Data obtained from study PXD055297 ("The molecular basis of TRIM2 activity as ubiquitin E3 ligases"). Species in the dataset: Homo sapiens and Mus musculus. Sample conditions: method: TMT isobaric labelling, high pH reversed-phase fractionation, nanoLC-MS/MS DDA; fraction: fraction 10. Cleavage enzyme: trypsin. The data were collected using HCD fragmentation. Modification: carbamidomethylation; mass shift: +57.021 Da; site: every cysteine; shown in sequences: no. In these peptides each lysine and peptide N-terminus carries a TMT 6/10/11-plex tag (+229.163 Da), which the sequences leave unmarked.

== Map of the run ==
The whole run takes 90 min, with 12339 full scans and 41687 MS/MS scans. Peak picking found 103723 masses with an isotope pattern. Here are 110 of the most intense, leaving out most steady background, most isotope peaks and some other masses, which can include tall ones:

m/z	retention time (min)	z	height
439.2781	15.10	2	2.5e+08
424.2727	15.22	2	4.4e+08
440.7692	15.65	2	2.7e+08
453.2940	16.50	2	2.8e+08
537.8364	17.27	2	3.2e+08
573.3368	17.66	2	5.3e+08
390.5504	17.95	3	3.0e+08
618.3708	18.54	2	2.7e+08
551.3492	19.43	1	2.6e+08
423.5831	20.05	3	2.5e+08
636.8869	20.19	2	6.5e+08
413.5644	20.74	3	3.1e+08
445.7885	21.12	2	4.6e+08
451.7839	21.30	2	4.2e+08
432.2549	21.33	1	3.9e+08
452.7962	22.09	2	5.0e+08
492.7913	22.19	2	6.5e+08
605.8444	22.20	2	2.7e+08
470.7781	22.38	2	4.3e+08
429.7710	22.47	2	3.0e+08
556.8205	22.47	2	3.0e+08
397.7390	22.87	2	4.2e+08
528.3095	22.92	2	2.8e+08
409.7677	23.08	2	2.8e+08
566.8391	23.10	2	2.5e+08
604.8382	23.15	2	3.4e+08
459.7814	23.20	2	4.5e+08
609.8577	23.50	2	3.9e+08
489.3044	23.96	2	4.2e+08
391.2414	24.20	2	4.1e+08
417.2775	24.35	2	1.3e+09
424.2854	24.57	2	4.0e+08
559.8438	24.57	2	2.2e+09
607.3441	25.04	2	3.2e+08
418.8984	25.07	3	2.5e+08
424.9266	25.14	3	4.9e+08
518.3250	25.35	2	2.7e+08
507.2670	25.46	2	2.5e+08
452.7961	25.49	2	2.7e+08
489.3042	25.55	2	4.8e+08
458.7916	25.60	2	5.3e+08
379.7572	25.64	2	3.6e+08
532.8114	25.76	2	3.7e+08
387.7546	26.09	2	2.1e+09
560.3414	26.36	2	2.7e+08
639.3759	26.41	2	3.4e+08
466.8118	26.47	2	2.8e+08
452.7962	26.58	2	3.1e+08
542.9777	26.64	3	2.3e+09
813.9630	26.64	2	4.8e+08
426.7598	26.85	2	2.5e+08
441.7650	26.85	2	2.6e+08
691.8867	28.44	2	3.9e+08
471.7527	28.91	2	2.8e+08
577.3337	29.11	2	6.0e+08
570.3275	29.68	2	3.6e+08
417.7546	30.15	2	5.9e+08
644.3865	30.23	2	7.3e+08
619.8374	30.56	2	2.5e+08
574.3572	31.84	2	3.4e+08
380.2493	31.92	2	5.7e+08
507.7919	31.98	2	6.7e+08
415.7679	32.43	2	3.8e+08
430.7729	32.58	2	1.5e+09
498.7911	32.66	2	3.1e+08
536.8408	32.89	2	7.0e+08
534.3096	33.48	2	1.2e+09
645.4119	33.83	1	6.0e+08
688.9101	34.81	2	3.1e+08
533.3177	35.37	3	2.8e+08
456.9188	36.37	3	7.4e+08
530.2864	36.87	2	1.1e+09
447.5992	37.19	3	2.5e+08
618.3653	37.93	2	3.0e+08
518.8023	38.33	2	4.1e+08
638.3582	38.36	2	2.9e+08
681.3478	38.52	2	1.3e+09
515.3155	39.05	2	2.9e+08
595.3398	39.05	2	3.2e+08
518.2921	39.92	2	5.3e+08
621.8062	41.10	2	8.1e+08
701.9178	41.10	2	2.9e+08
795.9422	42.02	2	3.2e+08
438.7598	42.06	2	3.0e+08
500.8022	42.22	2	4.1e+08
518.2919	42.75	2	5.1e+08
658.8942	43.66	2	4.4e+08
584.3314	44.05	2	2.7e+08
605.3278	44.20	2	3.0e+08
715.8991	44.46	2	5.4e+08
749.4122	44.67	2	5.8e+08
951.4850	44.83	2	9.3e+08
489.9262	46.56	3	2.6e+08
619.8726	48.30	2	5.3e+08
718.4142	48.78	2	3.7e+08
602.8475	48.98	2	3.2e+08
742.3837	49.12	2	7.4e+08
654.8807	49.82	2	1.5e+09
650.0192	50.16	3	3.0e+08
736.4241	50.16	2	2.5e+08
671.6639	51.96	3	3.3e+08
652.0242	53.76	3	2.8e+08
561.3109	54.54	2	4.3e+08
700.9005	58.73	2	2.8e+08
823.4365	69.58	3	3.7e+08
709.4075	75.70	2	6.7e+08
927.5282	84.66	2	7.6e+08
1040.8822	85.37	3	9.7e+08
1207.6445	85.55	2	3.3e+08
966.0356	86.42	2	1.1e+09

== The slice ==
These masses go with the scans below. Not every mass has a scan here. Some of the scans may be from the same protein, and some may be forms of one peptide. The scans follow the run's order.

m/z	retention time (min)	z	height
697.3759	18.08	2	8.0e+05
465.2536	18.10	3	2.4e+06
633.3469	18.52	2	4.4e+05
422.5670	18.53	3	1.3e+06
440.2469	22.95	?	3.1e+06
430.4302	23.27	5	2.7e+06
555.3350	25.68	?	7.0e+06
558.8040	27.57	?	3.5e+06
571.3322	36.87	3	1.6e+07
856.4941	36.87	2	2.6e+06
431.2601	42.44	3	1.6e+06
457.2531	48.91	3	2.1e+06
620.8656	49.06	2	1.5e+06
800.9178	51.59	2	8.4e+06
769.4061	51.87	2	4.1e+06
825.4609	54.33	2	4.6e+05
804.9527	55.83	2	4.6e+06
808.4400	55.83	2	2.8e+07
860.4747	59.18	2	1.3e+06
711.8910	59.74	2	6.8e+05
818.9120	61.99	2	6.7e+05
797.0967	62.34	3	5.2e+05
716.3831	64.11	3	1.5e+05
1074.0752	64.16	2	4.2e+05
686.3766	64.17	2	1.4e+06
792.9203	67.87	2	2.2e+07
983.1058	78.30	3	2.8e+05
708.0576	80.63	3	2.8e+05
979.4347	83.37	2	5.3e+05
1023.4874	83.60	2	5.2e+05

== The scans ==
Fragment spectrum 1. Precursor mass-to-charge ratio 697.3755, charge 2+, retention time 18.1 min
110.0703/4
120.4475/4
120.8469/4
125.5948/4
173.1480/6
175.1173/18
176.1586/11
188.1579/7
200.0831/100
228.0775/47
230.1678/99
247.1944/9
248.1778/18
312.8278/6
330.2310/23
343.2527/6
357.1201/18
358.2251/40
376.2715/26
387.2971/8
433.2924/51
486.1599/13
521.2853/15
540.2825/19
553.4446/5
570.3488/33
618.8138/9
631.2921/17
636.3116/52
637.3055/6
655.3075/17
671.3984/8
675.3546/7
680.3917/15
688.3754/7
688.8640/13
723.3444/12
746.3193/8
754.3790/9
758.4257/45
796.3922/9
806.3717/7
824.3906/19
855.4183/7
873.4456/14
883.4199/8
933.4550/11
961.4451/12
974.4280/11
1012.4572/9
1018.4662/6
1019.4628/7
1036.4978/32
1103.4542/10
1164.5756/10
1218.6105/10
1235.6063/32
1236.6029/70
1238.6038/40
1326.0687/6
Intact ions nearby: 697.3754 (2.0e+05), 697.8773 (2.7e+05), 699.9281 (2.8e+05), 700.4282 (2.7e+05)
Peak assignments: y1 +K at 376.2715, y2 +G at 433.2924, y3 +H at 570.3488, y4 +T at 671.3984, y5 +S at 758.4257, y6 +D at 873.4456, b1 +Q at 358.2251, b2 +Y at 521.2853, b3 +D at 636.3116, b4 +S at 723.3444, b5 +T at 824.3906, b6 +H at 961.4451, b7 +G at 1018.4662, b5-18 at 806.3717, a1 at 330.2310, a5 at 796.3922, a6 at 933.4550, imm(H) at 110.0703, whole tag at 230.1678, b7 M+1 at 1019.4628
Top candidate: QYDSTHGK, probability 99%

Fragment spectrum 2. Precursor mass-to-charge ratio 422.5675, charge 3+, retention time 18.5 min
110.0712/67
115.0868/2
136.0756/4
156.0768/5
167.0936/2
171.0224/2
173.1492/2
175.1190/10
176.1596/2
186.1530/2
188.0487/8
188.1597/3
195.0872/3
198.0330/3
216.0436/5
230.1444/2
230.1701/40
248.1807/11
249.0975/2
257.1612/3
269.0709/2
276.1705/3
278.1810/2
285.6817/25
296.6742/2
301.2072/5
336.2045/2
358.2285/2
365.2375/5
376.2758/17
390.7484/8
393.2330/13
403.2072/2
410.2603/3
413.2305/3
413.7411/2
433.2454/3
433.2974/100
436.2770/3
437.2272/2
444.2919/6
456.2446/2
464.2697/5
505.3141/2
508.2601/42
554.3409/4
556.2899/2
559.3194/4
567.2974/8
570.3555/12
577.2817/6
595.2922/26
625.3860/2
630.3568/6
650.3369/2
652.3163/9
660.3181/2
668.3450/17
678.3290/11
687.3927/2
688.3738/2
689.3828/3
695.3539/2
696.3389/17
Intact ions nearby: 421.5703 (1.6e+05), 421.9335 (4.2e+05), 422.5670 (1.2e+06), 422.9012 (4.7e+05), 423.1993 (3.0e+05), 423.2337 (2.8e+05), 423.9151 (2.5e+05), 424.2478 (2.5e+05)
Against scan 1, this peptide measures about 128.06 Da lighter. Recurring here: scan 1's y1, y2 and y3. Moved by the same mass: scan 1's b2 to 393.2330 (b1 here), b3 to 508.2601 (b2 here), b4 to 595.2922 (b3 here), b5 to 696.3389 (b4 here).
Peak assignments: y1 +K at 376.2758, y2 +G at 433.2974, y3 +H at 570.3555, y3^2 at 285.6817, y4^2 +T at 336.2045, b1 +Y at 393.2330, b2 +D at 508.2601, b3 +S at 595.2922, b4 +T at 696.3389, b3-18 at 577.2817, b4-18 at 678.3290, a1 at 365.2375, a3 at 567.2974, a4 at 668.3450, int HG-28 at 167.0936, int HG at 195.0872, imm(H) at 110.0712, imm(Y) at 136.0756, whole tag at 230.1701
Top candidate: YDSTHGK, probability 99%

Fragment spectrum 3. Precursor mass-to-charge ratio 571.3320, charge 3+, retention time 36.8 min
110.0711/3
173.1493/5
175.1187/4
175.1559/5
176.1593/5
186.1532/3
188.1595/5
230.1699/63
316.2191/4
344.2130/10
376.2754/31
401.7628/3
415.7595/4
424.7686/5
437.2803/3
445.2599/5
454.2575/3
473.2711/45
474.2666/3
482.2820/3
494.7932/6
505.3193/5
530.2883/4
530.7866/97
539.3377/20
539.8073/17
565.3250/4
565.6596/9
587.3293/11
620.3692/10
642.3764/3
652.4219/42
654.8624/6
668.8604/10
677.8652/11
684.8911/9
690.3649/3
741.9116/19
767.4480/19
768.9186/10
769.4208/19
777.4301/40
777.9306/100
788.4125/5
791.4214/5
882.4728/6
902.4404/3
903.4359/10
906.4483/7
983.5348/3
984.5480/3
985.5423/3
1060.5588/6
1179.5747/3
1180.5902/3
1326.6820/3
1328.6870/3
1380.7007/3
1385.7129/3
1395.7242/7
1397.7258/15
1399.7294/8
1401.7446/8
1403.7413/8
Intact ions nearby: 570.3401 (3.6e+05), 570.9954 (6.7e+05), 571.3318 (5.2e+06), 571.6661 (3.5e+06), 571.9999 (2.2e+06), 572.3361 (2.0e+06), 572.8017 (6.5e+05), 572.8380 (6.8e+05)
Peak assignments: y1 +K at 376.2754, y2 +Y at 539.3377, y3 +L at 652.4219, y4 +D at 767.4480, y5 +D at 882.4728, y6^2 +K at 620.3692, y7^2 +E at 684.8911, b1 +N at 344.2130, b3^2 +EK at 415.7595, b4^2 +D at 473.2711, b5 +D at 1060.5588, b5^2 at 530.7866, b6^2 +L at 587.3293, b7^2 +Y at 668.8604, a1 at 316.2191, a2 at 445.2599, precursor-18^3 at 565.3250, precursor-17^3 at 565.6596, whole tag at 230.1699
Top candidate: NEKDDLYK, probability 99%

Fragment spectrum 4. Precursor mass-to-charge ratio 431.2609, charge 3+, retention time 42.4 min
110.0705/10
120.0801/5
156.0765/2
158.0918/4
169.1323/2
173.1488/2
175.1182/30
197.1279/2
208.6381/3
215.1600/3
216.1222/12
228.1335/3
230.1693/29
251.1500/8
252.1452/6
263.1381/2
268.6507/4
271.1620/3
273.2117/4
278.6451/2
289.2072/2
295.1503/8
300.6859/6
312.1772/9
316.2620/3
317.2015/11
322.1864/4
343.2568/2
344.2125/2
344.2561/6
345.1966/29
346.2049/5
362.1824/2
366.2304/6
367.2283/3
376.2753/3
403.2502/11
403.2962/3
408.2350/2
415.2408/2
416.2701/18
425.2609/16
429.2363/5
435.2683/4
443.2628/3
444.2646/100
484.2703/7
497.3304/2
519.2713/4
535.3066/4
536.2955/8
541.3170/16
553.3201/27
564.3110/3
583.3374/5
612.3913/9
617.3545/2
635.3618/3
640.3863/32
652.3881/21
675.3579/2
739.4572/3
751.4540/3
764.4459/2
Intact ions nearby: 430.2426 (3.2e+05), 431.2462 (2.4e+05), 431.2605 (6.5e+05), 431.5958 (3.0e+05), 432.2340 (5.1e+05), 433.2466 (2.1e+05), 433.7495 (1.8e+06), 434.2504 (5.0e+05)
Peak assignments: y1 +R at 175.1182, y2 +H at 312.1772, y3 +L at 425.2609, y4 +Q at 553.3201, y5 +V at 652.3881, y6 +V at 751.4540, b1 +D at 345.1966, b2 +V at 444.2646, b3 +P at 541.3170, b4 +V at 640.3863, b5 +V at 739.4572, y1-17 at 158.0918, y2-17 at 295.1503, y3-17 at 408.2350, y4-18 at 535.3066, y4-17 at 536.2955, y4-17^2 at 268.6507, y5-17 at 635.3618, a1 at 317.2015, a2 at 416.2701, a4 at 612.3913, int VP-28 at 169.1323, int VP at 197.1279, int VQ at 228.1335, int LH at 251.1500, imm(H) at 110.0705, whole tag at 230.1693
Top candidate: DVPVVQLHR, probability 99%

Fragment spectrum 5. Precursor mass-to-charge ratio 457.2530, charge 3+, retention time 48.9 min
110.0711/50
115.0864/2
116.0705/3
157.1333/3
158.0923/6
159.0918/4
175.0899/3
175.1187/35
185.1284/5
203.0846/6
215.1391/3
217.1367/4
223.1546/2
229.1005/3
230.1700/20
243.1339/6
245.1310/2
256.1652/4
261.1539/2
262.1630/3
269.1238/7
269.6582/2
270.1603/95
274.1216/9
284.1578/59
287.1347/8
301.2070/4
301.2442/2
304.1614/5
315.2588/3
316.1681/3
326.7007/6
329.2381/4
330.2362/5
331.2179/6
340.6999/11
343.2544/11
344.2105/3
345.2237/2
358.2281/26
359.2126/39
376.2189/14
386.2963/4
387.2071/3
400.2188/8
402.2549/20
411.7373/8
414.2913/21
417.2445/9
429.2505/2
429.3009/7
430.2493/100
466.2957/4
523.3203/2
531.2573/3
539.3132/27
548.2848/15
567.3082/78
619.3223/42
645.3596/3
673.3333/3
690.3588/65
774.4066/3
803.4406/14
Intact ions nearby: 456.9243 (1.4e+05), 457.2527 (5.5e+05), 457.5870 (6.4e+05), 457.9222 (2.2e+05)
Peak assignments: y1 +R at 175.1187, y2 +E at 304.1614, y3 +L at 417.2445, y4 +M at 548.2848, y5 +A at 619.3223, y6 +A at 690.3588, y7 +L at 803.4406, b1 +E at 359.2126, b2 +A at 430.2493, b3 +H at 567.3082, b3^2 at 284.1578, b4^2 +L at 340.6999, b5^2 +A at 376.2189, b6^2 +A at 411.7373, y1-17 at 158.0923, y2-17 at 287.1347, y3-17 at 400.2188, y4-17 at 531.2573, y6-17 at 673.3333, a1 at 331.2179, a2 at 402.2549, a3 at 539.3132, int LA-28 at 157.1333, int AM-28 at 175.0899, int LA at 185.1284, int AM at 203.0846, int LE-28 at 215.1391, int ML-28 at 217.1367, int LE at 243.1339, int ML at 245.1310, int LAA at 256.1652, int AAM at 274.1216, int AML at 316.1681, int LAAM at 387.2071, imm(H) at 110.0711, whole tag at 230.1700
Top candidate: EAHLAAMLER, probability 99%

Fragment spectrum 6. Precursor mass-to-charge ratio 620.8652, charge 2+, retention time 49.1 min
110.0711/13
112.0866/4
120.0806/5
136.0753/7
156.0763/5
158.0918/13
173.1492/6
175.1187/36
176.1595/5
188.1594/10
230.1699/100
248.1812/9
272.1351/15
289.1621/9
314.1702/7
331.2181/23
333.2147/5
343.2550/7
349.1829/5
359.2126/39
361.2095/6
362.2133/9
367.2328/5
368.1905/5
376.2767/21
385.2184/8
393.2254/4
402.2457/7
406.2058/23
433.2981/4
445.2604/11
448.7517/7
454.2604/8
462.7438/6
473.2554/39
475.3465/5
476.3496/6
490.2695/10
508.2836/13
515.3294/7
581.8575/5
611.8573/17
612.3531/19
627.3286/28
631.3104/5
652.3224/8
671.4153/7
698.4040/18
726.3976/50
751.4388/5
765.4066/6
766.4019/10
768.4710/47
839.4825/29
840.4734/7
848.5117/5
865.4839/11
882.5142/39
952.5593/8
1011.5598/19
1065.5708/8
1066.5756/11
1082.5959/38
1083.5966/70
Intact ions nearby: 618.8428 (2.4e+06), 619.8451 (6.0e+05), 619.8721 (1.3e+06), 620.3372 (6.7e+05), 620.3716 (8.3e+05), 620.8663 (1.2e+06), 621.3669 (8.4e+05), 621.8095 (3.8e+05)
Peak assignments: y1 +R at 175.1187, y3 +GG at 289.1621, y4 +L at 402.2457, y5 +L at 515.3294, y7 +GV at 671.4153, y8 +P at 768.4710, y9 +N at 882.5142, b1 +E at 359.2126, b2 +N at 473.2554, b4 +PG at 627.3286, b5 +V at 726.3976, b6 +L at 839.4825, b7 +L at 952.5593, y1-17 at 158.0918, y3-17 at 272.1351, y4-17 at 385.2184, y8-17 at 751.4388, y9-17 at 865.4839, a1 at 331.2181, a2 at 445.2604, a5 at 698.4040, precursor-18^2 at 611.8573, precursor-17^2 at 612.3531, int PGVL at 367.2328, int NPGV at 368.1905, imm(R-17) at 112.0866, whole tag at 230.1699
Top candidate: ENPGVLLGGR, probability 99%

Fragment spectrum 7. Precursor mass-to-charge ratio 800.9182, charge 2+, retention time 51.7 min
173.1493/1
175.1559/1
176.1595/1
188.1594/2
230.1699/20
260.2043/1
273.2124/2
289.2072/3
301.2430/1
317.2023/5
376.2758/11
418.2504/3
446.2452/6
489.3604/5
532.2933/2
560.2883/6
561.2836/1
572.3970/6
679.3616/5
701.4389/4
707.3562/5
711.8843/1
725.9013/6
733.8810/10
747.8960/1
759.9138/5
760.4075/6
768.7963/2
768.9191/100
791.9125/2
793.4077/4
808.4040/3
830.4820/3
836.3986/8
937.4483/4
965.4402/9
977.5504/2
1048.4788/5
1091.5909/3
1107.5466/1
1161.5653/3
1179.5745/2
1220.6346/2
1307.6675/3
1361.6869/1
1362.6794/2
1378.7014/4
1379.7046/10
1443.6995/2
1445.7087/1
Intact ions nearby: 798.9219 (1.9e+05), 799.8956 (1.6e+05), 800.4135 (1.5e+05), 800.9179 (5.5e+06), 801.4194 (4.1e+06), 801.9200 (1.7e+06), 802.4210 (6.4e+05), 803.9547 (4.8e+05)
Peak assignments: y1 +K at 376.2758, y2 +L at 489.3604, b1 +S at 317.2023, b2 +E at 446.2452, b3 +N at 560.2883, b4 +F at 707.3562, b5 +E at 836.3986, b6 +E at 965.4402, y3-64 at 572.3970, y4-64 at 701.4389, y5-64 at 830.4820, y6-64 at 977.5504, y7-64 at 1091.5909, y8-64 at 1220.6346, b7-64 at 1048.4788, b8-64 at 1161.5653, a1 at 289.2072, a2 at 418.2504, a3 at 532.2933, a4 at 679.3616, a5 at 808.4040, a6 at 937.4483, precursor-64^2 at 768.9191, precursor-18^2 at 791.9125, whole tag at 230.1699
Top candidate: SENFEEM(+15.99)LK, probability 99%

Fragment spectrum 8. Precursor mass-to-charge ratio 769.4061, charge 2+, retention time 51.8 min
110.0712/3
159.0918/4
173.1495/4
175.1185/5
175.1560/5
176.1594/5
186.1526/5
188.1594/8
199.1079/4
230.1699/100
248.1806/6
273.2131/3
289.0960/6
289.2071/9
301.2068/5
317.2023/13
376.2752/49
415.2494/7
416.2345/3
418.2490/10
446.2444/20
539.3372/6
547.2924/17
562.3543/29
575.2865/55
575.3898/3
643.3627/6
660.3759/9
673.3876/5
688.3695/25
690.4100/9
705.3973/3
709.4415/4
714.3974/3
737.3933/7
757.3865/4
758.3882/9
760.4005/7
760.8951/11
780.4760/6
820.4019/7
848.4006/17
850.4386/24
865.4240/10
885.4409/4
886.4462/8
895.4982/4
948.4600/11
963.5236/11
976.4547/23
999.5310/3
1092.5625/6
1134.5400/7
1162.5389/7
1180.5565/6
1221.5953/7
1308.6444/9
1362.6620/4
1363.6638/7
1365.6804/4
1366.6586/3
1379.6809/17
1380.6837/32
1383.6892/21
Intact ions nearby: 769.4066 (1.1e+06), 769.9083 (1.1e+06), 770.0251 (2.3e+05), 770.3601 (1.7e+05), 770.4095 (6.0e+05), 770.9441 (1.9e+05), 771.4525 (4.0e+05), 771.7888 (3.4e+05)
Peak assignments: y1 +K at 376.2752, y2 +W at 562.3543, y3 +Q at 690.4100, y4 +C at 850.4386, y5 +I at 963.5236, y6 +E at 1092.5625, y7 +E at 1221.5953, b1 +S at 317.2023, b2 +E at 446.2444, b3 +E at 575.2865, b4 +I at 688.3695, b5 +C at 848.4006, b6 +Q at 976.4547, b7 +W at 1162.5389, y3-17 at 673.3876, a1 at 289.2071, a2 at 418.2490, a3 at 547.2924, a4 at 660.3759, a5 at 820.4019, a6 at 948.4600, a7 at 1134.5400, precursor-18^2 at 760.4005, precursor-17^2 at 760.8951, int CQ at 289.0960, imm(W) at 159.0918, whole tag at 230.1699
Top candidate: SEEICQWK, probability 99%

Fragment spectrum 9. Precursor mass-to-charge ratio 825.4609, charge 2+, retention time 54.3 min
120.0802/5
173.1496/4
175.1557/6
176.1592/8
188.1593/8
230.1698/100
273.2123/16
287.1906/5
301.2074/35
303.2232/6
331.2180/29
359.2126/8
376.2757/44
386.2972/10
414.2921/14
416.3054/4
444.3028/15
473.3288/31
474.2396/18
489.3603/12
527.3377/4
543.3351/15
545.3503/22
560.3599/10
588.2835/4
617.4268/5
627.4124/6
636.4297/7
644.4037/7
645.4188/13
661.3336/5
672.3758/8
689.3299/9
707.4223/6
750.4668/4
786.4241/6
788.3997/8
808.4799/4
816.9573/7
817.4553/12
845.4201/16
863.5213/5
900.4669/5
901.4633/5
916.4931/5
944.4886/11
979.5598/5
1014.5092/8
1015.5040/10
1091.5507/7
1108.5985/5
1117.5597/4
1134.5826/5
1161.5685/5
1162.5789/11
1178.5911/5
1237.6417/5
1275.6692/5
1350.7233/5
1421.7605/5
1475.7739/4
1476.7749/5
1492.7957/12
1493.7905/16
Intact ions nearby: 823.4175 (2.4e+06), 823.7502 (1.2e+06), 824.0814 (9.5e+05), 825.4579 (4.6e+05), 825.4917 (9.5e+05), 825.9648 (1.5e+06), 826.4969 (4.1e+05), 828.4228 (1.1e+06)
Peak assignments: y1 +K at 376.2757, y2 +I at 489.3603, y3 +F at 636.4297, y4 +N at 750.4668, b1 +A at 301.2074, b2 +I at 414.2921, b3 +E at 543.3351, b4 +E at 672.3758, b5 +N at 786.4241, b6 +N at 900.4669, b7 +N at 1014.5092, b8 +F at 1161.5685, a1 at 273.2123, a2 at 386.2972, precursor-17^2 at 816.9573, imm(F) at 120.0802, whole tag at 230.1698, precursor-17^2 M+1 at 817.4553, b6 M+1 at 901.4633
Top candidate: AIEENNNFIK, probability 90%

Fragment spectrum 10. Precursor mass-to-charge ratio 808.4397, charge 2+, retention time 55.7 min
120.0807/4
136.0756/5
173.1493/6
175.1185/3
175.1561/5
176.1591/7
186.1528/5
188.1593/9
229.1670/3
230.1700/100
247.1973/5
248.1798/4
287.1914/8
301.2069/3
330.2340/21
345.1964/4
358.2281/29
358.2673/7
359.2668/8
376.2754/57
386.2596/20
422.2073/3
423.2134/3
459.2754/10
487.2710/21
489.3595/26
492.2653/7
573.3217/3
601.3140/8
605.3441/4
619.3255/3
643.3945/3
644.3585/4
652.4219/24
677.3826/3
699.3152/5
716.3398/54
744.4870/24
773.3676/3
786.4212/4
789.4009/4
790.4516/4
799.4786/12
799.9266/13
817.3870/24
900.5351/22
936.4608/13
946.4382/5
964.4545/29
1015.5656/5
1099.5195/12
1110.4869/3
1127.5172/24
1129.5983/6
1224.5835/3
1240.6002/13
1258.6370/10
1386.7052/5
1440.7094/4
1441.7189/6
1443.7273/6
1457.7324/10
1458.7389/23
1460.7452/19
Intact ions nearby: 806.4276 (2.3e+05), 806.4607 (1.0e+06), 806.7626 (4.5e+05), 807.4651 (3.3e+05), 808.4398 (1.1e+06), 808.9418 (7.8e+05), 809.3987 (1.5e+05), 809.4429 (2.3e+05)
Peak assignments: y1 +K at 376.2754, y2 +I at 489.3595, y3 +Y at 652.4219, y5 +TF at 900.5351, y6 +D at 1015.5656, y7 +N at 1129.5983, y8 +E at 1258.6370, b1 +Q at 358.2281, b2 +E at 487.2710, b3 +N at 601.3140, b4 +D at 716.3398, b5 +T at 817.3870, b6 +F at 964.4545, b7 +Y at 1127.5172, b8 +I at 1240.6002, y1-18 at 358.2673, b4-17 at 699.3152, b6-18 at 946.4382, b7-17 at 1110.4869, a1 at 330.2340, a2 at 459.2754, a3 at 573.3217, a6 at 936.4608, a7 at 1099.5195, precursor-17^2 at 799.9266, imm(F) at 120.0807, imm(Y) at 136.0756, whole tag at 230.1700
Top candidate: QENDTFYIK, probability 99%

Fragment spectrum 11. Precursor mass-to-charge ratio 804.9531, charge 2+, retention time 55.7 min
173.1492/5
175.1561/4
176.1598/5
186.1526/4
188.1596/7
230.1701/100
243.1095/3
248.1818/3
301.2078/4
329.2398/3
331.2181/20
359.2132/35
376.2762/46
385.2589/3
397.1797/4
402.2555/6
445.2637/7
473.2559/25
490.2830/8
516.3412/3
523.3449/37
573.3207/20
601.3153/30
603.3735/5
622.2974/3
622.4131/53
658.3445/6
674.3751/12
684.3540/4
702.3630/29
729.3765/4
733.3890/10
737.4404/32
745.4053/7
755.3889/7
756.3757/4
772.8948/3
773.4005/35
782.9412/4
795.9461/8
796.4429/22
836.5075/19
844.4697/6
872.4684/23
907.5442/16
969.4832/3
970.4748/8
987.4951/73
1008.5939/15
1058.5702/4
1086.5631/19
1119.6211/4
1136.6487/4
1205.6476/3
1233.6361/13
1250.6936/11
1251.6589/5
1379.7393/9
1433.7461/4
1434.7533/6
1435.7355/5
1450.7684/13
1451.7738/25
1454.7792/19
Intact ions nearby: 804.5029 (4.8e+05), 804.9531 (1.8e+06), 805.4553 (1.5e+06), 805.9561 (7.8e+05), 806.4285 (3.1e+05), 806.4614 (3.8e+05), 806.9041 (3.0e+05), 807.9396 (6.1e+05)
Peak assignments: y1 +K at 376.2762, y2 +F at 523.3449, y3 +V at 622.4131, y4 +D at 737.4404, y5 +V at 836.5075, y6 +A at 907.5442, y7 +T at 1008.5939, y8 +Q at 1136.6487, y9 +N at 1250.6936, b1 +E at 359.2132, b2 +N at 473.2559, b3 +Q at 601.3153, b4 +T at 702.3630, b5 +A at 773.4005, b6 +V at 872.4684, b7 +D at 987.4951, b8 +V at 1086.5631, b9 +F at 1233.6361, y8-17 at 1119.6211, b4-18 at 684.3540, b5-18 at 755.3889, b5-17 at 756.3757, b7-18 at 969.4832, b7-17 at 970.4748, a1 at 331.2181, a2 at 445.2637, a3 at 573.3207, a5 at 745.4053, a6 at 844.4697, a8 at 1058.5702, precursor-18^2 at 795.9461, precursor-17^2 at 796.4429, int NQ at 243.1095, whole tag at 230.1701
Top candidate: ENQTAVDVFK, probability 99%

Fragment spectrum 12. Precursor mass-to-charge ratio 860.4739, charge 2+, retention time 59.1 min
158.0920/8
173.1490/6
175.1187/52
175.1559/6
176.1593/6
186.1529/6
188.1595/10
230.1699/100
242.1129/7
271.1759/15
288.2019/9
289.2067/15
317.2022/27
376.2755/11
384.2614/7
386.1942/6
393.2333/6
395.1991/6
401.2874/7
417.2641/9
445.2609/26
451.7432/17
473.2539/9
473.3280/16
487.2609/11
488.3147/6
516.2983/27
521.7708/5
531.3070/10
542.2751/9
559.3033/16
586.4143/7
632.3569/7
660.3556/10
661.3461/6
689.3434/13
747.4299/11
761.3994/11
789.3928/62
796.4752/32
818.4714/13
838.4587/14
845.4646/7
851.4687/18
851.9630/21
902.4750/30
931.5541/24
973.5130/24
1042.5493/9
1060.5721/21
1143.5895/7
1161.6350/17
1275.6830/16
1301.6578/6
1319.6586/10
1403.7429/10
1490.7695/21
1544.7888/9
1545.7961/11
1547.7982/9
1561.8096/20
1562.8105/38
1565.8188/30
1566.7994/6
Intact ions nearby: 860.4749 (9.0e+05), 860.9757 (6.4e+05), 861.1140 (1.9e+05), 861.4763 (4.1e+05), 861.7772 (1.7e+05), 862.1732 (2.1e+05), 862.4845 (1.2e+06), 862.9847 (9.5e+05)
Peak assignments: y1 +R at 175.1187, y2 +L at 288.2019, y3 +L at 401.2874, y4 +S at 488.3147, y7 +STA at 747.4299, y8 +A at 818.4714, y9 +L at 931.5541, y11 +TE at 1161.6350, y12 +N at 1275.6830, y13 +Q at 1403.7429, b1 +S at 317.2022, b2 +Q at 445.2609, b3 +N at 559.3033, b4 +T at 660.3556, b5 +E at 789.3928, b6 +L at 902.4750, b7 +A at 973.5130, b11 at 1319.6586, y1-17 at 158.0920, y2-17 at 271.1759, y3-17 at 384.2614, b3-17 at 542.2751, b9-18 at 1143.5895, b11-18 at 1301.6578, a1 at 289.2067, a2 at 417.2641, a3 at 531.3070, a4 at 632.3569, a5 at 761.3994, precursor-18^2 at 851.4687, precursor-17^2 at 851.9630, whole tag at 230.1699
Top candidate: SQNTELASTASLLR, probability 99%

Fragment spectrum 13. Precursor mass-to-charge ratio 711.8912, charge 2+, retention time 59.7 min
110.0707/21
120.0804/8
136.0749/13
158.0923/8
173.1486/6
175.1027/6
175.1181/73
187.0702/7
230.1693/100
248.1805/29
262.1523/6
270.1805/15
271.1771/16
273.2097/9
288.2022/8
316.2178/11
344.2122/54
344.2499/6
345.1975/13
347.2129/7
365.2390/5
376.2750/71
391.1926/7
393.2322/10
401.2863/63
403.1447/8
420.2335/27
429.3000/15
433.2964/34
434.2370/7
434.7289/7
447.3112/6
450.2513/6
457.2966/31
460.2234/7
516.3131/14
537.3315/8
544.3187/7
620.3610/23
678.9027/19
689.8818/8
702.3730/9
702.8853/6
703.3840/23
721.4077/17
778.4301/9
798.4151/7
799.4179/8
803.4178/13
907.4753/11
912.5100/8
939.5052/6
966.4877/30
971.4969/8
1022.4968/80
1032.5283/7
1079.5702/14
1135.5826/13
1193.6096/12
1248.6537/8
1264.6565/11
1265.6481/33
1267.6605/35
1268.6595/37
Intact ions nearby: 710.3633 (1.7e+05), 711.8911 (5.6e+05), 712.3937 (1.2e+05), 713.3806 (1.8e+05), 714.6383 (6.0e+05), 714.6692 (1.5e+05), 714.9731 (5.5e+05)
Peak assignments: y1 +R at 175.1181, y2 +L at 288.2022, y3 +I at 401.2863, y4 +D at 516.3131, y6 +GE at 702.3730, y7 +T at 803.4178, y8 +Y at 966.4877, y9 +I at 1079.5702, b1 +N at 344.2122, b2 +I at 457.2966, b3 +Y at 620.3610, b4 +T at 721.4077, b5 +G at 778.4301, b6 +E at 907.4753, b7 +D at 1022.4968, b8 +I at 1135.5826, b9 +L at 1248.6537, y1-17 at 158.0923, y2-17 at 271.1771, a1 at 316.2178, a2 at 429.3000, precursor-18^2 at 702.8853, precursor-17^2 at 703.3840, int GE at 187.0702, int TGED at 403.1447, imm(Y) at 136.0749, whole tag at 230.1693
Top candidate: NIYTGEDILR, probability 99%

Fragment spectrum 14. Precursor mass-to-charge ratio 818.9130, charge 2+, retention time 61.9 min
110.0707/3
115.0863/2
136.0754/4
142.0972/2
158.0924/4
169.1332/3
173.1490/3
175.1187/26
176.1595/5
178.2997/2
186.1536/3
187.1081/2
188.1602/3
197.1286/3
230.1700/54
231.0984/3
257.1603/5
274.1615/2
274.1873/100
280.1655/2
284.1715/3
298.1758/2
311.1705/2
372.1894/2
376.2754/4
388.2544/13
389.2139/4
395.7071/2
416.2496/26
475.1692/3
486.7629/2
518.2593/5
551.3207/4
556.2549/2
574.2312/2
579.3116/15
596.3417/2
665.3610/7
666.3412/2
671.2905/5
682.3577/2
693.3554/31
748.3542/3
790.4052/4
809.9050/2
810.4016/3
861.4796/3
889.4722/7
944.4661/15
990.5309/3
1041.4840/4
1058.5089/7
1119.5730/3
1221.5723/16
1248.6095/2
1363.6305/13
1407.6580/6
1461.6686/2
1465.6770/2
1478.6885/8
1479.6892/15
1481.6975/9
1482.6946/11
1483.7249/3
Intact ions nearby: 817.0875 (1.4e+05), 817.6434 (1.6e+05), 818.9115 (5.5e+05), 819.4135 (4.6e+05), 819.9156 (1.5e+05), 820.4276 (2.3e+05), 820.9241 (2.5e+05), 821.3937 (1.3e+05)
Peak assignments: y1 +R at 175.1187, y2 +V at 274.1873, y3 +D at 389.2139, y4 +E at 518.2593, y8 at 944.4661, y9 +N at 1058.5089, y10 +Y at 1221.5723, b1 +W at 416.2496, b2 +Y at 579.3116, b3 +N at 693.3554, b4 +P at 790.4052, b5 +V at 889.4722, b6 +T at 990.5309, b7 +E at 1119.5730, b8 +E at 1248.6095, b9 +D at 1363.6305, y1-17 at 158.0924, y2-17 at 257.1603, y3-17 at 372.1894, y9-17 at 1041.4840, a1 at 388.2544, a2 at 551.3207, a3 at 665.3610, a5 at 861.4796, precursor-18^2 at 809.9050, precursor-17^2 at 810.4016, int PV-28 at 169.1332, int PV at 197.1286, int TE at 231.0984, int PVT-18 at 280.1655, int PVT at 298.1758, int NPV at 311.1705, int TEED at 475.1692, int PVTEED at 671.2905, imm(Y) at 136.0754, whole tag at 230.1700
Top candidate: WYNPVTEEDVR, probability 99%

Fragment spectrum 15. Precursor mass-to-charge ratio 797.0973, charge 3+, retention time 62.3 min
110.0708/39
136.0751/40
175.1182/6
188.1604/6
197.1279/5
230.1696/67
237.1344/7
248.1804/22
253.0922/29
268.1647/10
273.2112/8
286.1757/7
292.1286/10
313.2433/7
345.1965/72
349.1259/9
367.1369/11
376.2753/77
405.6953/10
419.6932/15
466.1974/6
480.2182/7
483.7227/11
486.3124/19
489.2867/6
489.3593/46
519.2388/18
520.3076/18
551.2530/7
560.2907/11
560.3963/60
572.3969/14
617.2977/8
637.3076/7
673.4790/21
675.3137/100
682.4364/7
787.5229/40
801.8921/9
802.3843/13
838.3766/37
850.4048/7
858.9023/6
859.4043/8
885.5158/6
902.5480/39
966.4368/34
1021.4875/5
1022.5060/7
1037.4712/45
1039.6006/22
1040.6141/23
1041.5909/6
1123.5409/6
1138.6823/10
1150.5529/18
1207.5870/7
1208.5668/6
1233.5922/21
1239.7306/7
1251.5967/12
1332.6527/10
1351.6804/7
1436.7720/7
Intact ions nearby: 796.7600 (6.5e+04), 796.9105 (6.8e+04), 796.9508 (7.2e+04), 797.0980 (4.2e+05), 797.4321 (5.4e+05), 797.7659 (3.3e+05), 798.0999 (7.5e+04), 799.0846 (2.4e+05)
Peak assignments: y1 +K at 376.2753, y2 +I at 489.3593, y3 +A at 560.3963, y4 +L at 673.4790, y5 +N at 787.5229, y6 +D at 902.5480, y7 +H at 1039.6006, y7^2 at 520.3076, y8 +V at 1138.6823, y9 +T at 1239.7306, b1 +N(+0.98) at 345.1965, b3 +SQ at 560.2907, b4 +D at 675.3137, b5 +Y at 838.3766, b6 +Q at 966.4368, b7 +A at 1037.4712, b8 +L at 1150.5529, b9 +T at 1251.5967, b13^2 at 858.9023, y6-17 at 885.5158, b9-18 at 1233.5922, b10-18 at 1332.6527, int VH at 237.1344, int HD at 253.0922, int ALT-18 at 268.1647, int ALT at 286.1757, int YQ at 292.1286, int HDN at 367.1369, int HDNL at 480.2182, imm(H) at 110.0708, imm(Y) at 136.0751, whole tag at 230.1696, b13^2 M+1 at 859.4043
Top candidate: N(+0.98)SQDYQALTVHDNLAIK, probability 99%

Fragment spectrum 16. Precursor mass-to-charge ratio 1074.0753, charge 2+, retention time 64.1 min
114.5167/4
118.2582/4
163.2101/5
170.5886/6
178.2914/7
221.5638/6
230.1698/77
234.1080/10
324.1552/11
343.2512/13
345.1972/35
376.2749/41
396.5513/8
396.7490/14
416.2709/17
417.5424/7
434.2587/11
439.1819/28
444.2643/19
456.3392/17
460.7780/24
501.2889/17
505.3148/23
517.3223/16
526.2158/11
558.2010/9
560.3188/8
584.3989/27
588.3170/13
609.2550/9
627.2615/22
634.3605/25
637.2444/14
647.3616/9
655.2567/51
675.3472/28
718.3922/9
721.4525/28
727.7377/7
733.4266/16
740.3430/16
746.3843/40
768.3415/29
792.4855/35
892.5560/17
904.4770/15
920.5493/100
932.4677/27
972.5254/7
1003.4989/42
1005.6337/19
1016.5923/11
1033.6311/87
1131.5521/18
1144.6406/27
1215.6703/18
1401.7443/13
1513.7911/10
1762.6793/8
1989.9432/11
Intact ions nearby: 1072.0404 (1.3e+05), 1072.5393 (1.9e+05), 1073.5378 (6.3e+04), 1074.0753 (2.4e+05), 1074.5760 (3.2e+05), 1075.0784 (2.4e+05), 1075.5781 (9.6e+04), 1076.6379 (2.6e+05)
Peak assignments: y1 +K at 376.2749, y2 +E at 505.3148, y3 +E at 634.3605, y4 +V at 733.4266, y7 +PSV at 1016.5923, y9 +AG at 1144.6406, y10 +A at 1215.6703, y11 +W at 1401.7443, b1 +D at 345.1972, b2 +V at 444.2643, b3 +G at 501.2889, b4 +S at 588.3170, b5 +S at 675.3472, b6 +A at 746.3843, b7 +W at 932.4677, b8 +A at 1003.4989, b10 +AG at 1131.5521, b14 at 1513.7911, a2 at 416.2709, a4 at 560.3188, a6 at 718.3922, whole tag at 230.1698
Top candidate: DVGSSAWAAGPSVVEEK, probability 99%

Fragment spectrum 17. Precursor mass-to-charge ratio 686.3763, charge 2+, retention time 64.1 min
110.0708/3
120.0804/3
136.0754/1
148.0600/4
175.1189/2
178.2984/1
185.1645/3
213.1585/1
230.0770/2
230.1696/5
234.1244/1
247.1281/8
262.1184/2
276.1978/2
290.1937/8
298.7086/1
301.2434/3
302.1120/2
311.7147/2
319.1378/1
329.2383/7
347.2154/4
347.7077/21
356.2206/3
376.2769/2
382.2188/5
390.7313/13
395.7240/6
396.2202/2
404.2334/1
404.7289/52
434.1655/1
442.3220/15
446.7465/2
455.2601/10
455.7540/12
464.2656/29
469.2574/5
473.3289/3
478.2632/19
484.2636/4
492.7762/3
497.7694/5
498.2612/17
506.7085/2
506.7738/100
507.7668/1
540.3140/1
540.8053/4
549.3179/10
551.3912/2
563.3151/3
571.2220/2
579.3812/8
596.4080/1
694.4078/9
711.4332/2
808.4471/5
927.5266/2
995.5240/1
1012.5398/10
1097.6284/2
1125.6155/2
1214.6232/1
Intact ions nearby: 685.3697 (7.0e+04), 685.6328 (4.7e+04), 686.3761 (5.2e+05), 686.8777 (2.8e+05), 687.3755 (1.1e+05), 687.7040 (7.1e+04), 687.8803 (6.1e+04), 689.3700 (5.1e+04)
Peak assignments: y1 +E at 148.0600, y2 +V at 247.1281, b1 +V at 329.2383, b2 +I at 442.3220, b3 +H at 579.3812, b4 +D at 694.4078, b5 +N at 808.4471, b5^2 at 404.7289, b6^2 +F at 478.2632, b7 +G at 1012.5398, b7^2 at 506.7738, b8 +I at 1125.6155, b8^2 at 563.3151, b5-18^2 at 395.7240, b5-17^2 at 396.2202, b6-18^2 at 469.2574, b7-18^2 at 497.7694, b7-17^2 at 498.2612, a1 at 301.2434, a3 at 551.3912, a8 at 1097.6284, int IV-28 at 185.1645, int IV at 213.1585, int DN at 230.0770, int NF-28 at 234.1244, int NF at 262.1184, int NFG at 319.1378, int DNFG at 434.1655, imm(H) at 110.0708, imm(F) at 120.0804, whole tag at 230.1696
Top candidate: VIHDNFGIVE, probability 99%

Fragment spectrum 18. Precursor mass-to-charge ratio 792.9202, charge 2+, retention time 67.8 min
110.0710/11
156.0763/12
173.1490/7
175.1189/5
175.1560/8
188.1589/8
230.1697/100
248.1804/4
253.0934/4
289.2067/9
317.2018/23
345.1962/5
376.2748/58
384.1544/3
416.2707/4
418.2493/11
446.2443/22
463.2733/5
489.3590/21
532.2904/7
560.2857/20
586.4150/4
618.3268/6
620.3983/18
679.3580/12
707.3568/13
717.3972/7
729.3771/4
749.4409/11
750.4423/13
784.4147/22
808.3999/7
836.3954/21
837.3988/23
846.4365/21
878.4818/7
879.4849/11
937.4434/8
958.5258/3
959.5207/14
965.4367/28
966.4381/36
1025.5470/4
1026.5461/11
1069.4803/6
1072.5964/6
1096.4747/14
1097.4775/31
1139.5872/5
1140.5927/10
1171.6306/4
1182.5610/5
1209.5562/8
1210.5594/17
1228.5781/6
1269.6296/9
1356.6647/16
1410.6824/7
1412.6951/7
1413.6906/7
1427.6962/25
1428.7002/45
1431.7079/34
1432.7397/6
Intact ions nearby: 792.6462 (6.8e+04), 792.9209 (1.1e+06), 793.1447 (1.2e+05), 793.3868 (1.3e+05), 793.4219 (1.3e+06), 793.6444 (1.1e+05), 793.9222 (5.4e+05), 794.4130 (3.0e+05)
Against scan 7, this peptide measures about 16.00 Da lighter. Shared peaks include that scan's b1, b2, b3, b4, b5, b6, y1 and y2.
Peak assignments: y1 +K at 376.2748, y2 +L at 489.3590, y3 +M at 620.3983, y4 +E at 749.4409, y5 +E at 878.4818, y6 +F at 1025.5470, y7 +N at 1139.5872, b1 +S at 317.2018, b2 +E at 446.2443, b3 +N at 560.2857, b4 +F at 707.3568, b5 +E at 836.3954, b6 +E at 965.4367, b7 +M at 1096.4747, b8 +L at 1209.5562, a1 at 289.2067, a2 at 418.2493, a3 at 532.2904, a4 at 679.3580, a5 at 808.3999, a6 at 937.4434, precursor-17^2 at 784.4147, whole tag at 230.1697
Top candidate: SENFEEMLK, probability 99%

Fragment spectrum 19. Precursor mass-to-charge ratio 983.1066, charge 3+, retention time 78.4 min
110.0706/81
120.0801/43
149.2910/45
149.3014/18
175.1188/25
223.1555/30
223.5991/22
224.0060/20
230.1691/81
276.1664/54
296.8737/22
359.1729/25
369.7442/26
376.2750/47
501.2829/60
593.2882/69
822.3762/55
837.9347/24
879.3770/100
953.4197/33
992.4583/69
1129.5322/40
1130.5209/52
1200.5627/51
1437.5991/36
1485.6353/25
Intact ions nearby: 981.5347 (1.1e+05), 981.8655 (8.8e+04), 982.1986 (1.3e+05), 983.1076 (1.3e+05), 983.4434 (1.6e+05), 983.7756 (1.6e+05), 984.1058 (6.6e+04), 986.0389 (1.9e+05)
Peak assignments: y1 +R at 175.1188, y2 +T at 276.1664, y5 +TSE at 593.2882, y8 +GND at 879.3770, y9 +I at 992.4583, y10 +H at 1129.5322, y11 +A at 1200.5627, b3 +VGD at 501.2829, b6 +SM(+15.99)S at 822.3762, b7 +M at 953.4197, imm(H) at 110.0706, imm(F) at 120.0801, whole tag at 230.1691
Top candidate: VGDSM(+15.99)SMGNDFDVFAHIGNDTSETR, probability 85% or something unlisted, probability 15%

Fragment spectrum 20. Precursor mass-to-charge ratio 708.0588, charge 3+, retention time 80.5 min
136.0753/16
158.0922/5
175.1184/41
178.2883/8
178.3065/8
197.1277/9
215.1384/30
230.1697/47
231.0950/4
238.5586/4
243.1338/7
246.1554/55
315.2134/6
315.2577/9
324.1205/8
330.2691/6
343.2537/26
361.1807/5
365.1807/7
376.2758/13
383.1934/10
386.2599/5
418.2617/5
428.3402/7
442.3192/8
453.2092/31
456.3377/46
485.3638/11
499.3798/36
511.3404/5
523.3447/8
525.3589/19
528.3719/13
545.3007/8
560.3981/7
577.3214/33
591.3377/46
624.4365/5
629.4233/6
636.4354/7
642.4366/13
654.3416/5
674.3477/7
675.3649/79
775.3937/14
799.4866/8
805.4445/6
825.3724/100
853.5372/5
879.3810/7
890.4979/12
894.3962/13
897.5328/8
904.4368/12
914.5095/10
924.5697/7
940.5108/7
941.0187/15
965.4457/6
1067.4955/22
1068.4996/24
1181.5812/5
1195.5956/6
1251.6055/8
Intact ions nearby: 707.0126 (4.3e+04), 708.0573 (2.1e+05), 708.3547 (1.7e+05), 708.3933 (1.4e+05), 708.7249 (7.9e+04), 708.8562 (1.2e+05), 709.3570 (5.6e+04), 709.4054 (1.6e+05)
Peak assignments: nothing assigned
Top candidate: not identified

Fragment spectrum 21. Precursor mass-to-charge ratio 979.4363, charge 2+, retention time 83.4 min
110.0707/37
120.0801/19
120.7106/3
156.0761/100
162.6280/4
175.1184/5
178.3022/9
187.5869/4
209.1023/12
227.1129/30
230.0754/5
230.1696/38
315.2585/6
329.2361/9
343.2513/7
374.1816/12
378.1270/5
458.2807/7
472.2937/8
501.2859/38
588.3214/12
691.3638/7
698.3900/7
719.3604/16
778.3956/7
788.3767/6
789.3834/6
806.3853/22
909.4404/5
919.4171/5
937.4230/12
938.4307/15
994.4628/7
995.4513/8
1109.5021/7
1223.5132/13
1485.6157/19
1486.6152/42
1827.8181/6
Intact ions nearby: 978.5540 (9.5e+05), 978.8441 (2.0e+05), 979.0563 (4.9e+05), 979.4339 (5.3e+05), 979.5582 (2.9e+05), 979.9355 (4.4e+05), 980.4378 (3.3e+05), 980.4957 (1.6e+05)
Peak assignments: y1 +H at 156.0761, y2 +A at 227.1129, y3 +F at 374.1816, b1 +V at 329.2361, b3 +GD at 501.2859, b4 +S at 588.3214, b5 +M at 719.3604, b6 +S at 806.3853, b7 +M at 937.4230, b8 +G at 994.4628, b10 +ND at 1223.5132, b12 +FD at 1485.6157, y2-18 at 209.1023, b6-18 at 788.3767, b7-18 at 919.4171, a5 at 691.3638, a6 at 778.3956, a7 at 909.4404, int ND at 230.0754, int DFD at 378.1270, imm(H) at 110.0707, imm(F) at 120.0801, whole tag at 230.1696
Top candidate: VGDSMSMGNDFDVFAH, probability 99%

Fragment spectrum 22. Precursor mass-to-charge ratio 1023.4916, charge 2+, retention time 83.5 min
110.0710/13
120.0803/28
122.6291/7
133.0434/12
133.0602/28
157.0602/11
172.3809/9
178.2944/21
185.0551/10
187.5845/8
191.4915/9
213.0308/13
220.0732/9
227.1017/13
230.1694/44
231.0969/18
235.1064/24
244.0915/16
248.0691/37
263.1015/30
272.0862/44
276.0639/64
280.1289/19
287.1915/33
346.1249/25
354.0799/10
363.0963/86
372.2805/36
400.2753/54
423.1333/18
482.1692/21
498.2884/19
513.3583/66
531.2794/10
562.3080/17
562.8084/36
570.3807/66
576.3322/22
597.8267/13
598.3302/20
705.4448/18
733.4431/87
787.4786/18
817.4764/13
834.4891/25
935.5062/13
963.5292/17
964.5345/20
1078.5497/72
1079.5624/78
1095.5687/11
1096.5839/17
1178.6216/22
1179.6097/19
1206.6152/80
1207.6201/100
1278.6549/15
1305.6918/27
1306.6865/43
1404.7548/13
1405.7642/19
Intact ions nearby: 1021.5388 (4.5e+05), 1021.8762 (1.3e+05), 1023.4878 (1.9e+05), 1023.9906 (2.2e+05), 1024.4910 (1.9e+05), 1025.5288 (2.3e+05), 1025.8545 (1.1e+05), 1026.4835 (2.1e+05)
Peak assignments: y1 +N at 133.0602, y2 +F at 280.1289, b1 +G at 287.1915, b2 +I at 400.2753, b3 +L at 513.3583, b4 +G at 570.3807, b5 +Y at 733.4431, b6 +T at 834.4891, b7 +E at 963.5292, b8 +D at 1078.5497, b9 +Q at 1206.6152, b10 +V at 1305.6918, b11 +V at 1404.7548, y2-17 at 263.1015, a2 at 372.2805, a5 at 705.4448, a9 at 1178.6216, int TED at 346.1249, int SCD at 363.0963, int CDF at 423.1333, imm(F) at 120.0803, imm(C(cam)) at 133.0434, whole tag at 230.1694, b7 M+1 at 964.5345, b8 M+1 at 1079.5624, b9 M+1 at 1207.6201, b10 M+1 at 1306.6865, b11 M+1 at 1405.7642
Top candidate: GILGYTEDQVVSCDFN, probability 99%

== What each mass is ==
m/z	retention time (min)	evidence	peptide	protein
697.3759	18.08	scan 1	QYDSTHGK	Gapdh
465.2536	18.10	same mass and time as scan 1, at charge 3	QYDSTHGK	Gapdh
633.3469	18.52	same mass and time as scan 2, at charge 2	YDSTHGK	Gapdh
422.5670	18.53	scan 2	YDSTHGK	Gapdh
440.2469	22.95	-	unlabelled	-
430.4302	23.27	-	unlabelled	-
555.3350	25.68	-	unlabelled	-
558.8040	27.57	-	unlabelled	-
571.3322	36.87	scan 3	NEKDDLYK	Tgoln1 (or a close relative)
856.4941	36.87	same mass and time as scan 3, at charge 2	NEKDDLYK	Tgoln1 (or a close relative)
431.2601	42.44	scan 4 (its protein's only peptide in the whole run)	DVPVVQLHR	Itga8 (rests on one peptide)
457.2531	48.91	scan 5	EAHLAAMLER	Stmn4
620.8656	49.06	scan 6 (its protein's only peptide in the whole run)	ENPGVLLGGR	B4galt2 (rests on one peptide)
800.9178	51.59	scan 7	SENFEEM(+15.99)LK	Crabp2
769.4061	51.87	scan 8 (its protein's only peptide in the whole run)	SEEICQWK	Pigx (rests on one peptide)
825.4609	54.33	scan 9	AIEENNNFIK	Stmn4
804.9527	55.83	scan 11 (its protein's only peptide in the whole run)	ENQTAVDVFK	Rheb (rests on one peptide)
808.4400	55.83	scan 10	QENDTFYIK	Crabp2
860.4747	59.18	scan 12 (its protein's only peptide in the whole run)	SQNTELASTASLLR	Jund (rests on one peptide)
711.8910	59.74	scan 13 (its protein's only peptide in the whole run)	NIYTGEDILR	Flt1 (rests on one peptide)
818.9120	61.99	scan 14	WYNPVTEEDVR	Ncapg
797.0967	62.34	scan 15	N(+0.98)SQDYQALTVHDNLAIK	Ncapg
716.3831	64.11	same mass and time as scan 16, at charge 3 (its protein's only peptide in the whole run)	DVGSSAWAAGPSVVEEK	Ppp6r2 (rests on one peptide)
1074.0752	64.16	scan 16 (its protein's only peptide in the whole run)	DVGSSAWAAGPSVVEEK	Ppp6r2 (rests on one peptide)
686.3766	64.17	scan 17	VIHDNFGIVE	Gapdh
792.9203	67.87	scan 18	SENFEEMLK	Crabp2
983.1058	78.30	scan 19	VGDSM(+15.99)SMGNDFDVFAHIGNDTSETR	Tgm2
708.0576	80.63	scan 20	unlabelled	-
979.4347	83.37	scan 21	VGDSMSMGNDFDVFAH	Tgm2
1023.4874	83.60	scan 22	GILGYTEDQVVSCDFN	Gapdh

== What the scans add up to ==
- Scans 1, 2, 17 and 22: 4 peptides of Glyceraldehyde-3-phosphate dehydrogenase (Gapdh, P16858). These scans cover residues 46-53, 161-170 and 270-285 of its 333 residues.
- Scans 5 and 9: 2 peptides of Stathmin-4 (Stmn4, P63042). These scans cover residues 130-139 and 157-166 of its 189 residues.
- Scans 7, 10 and 18: 2 peptides of Cellular retinoic acid-binding protein 2 (Crabp2, P22935). These scans cover residues 13-21 and 46-54 of its 138 residues.
- Scans 14 and 15: 2 peptides of Non-SMC condensin I complex, subunit G (Ncapg, E9PWG6). These scans cover residues 735-745 and 815-831 of its 1004 residues.
- Scans 19 and 21: 2 peptides of Protein-glutamine gamma-glutamyltransferase 2 (Tgm2, P21981). These scans cover residues 479-503 of its 686 residues.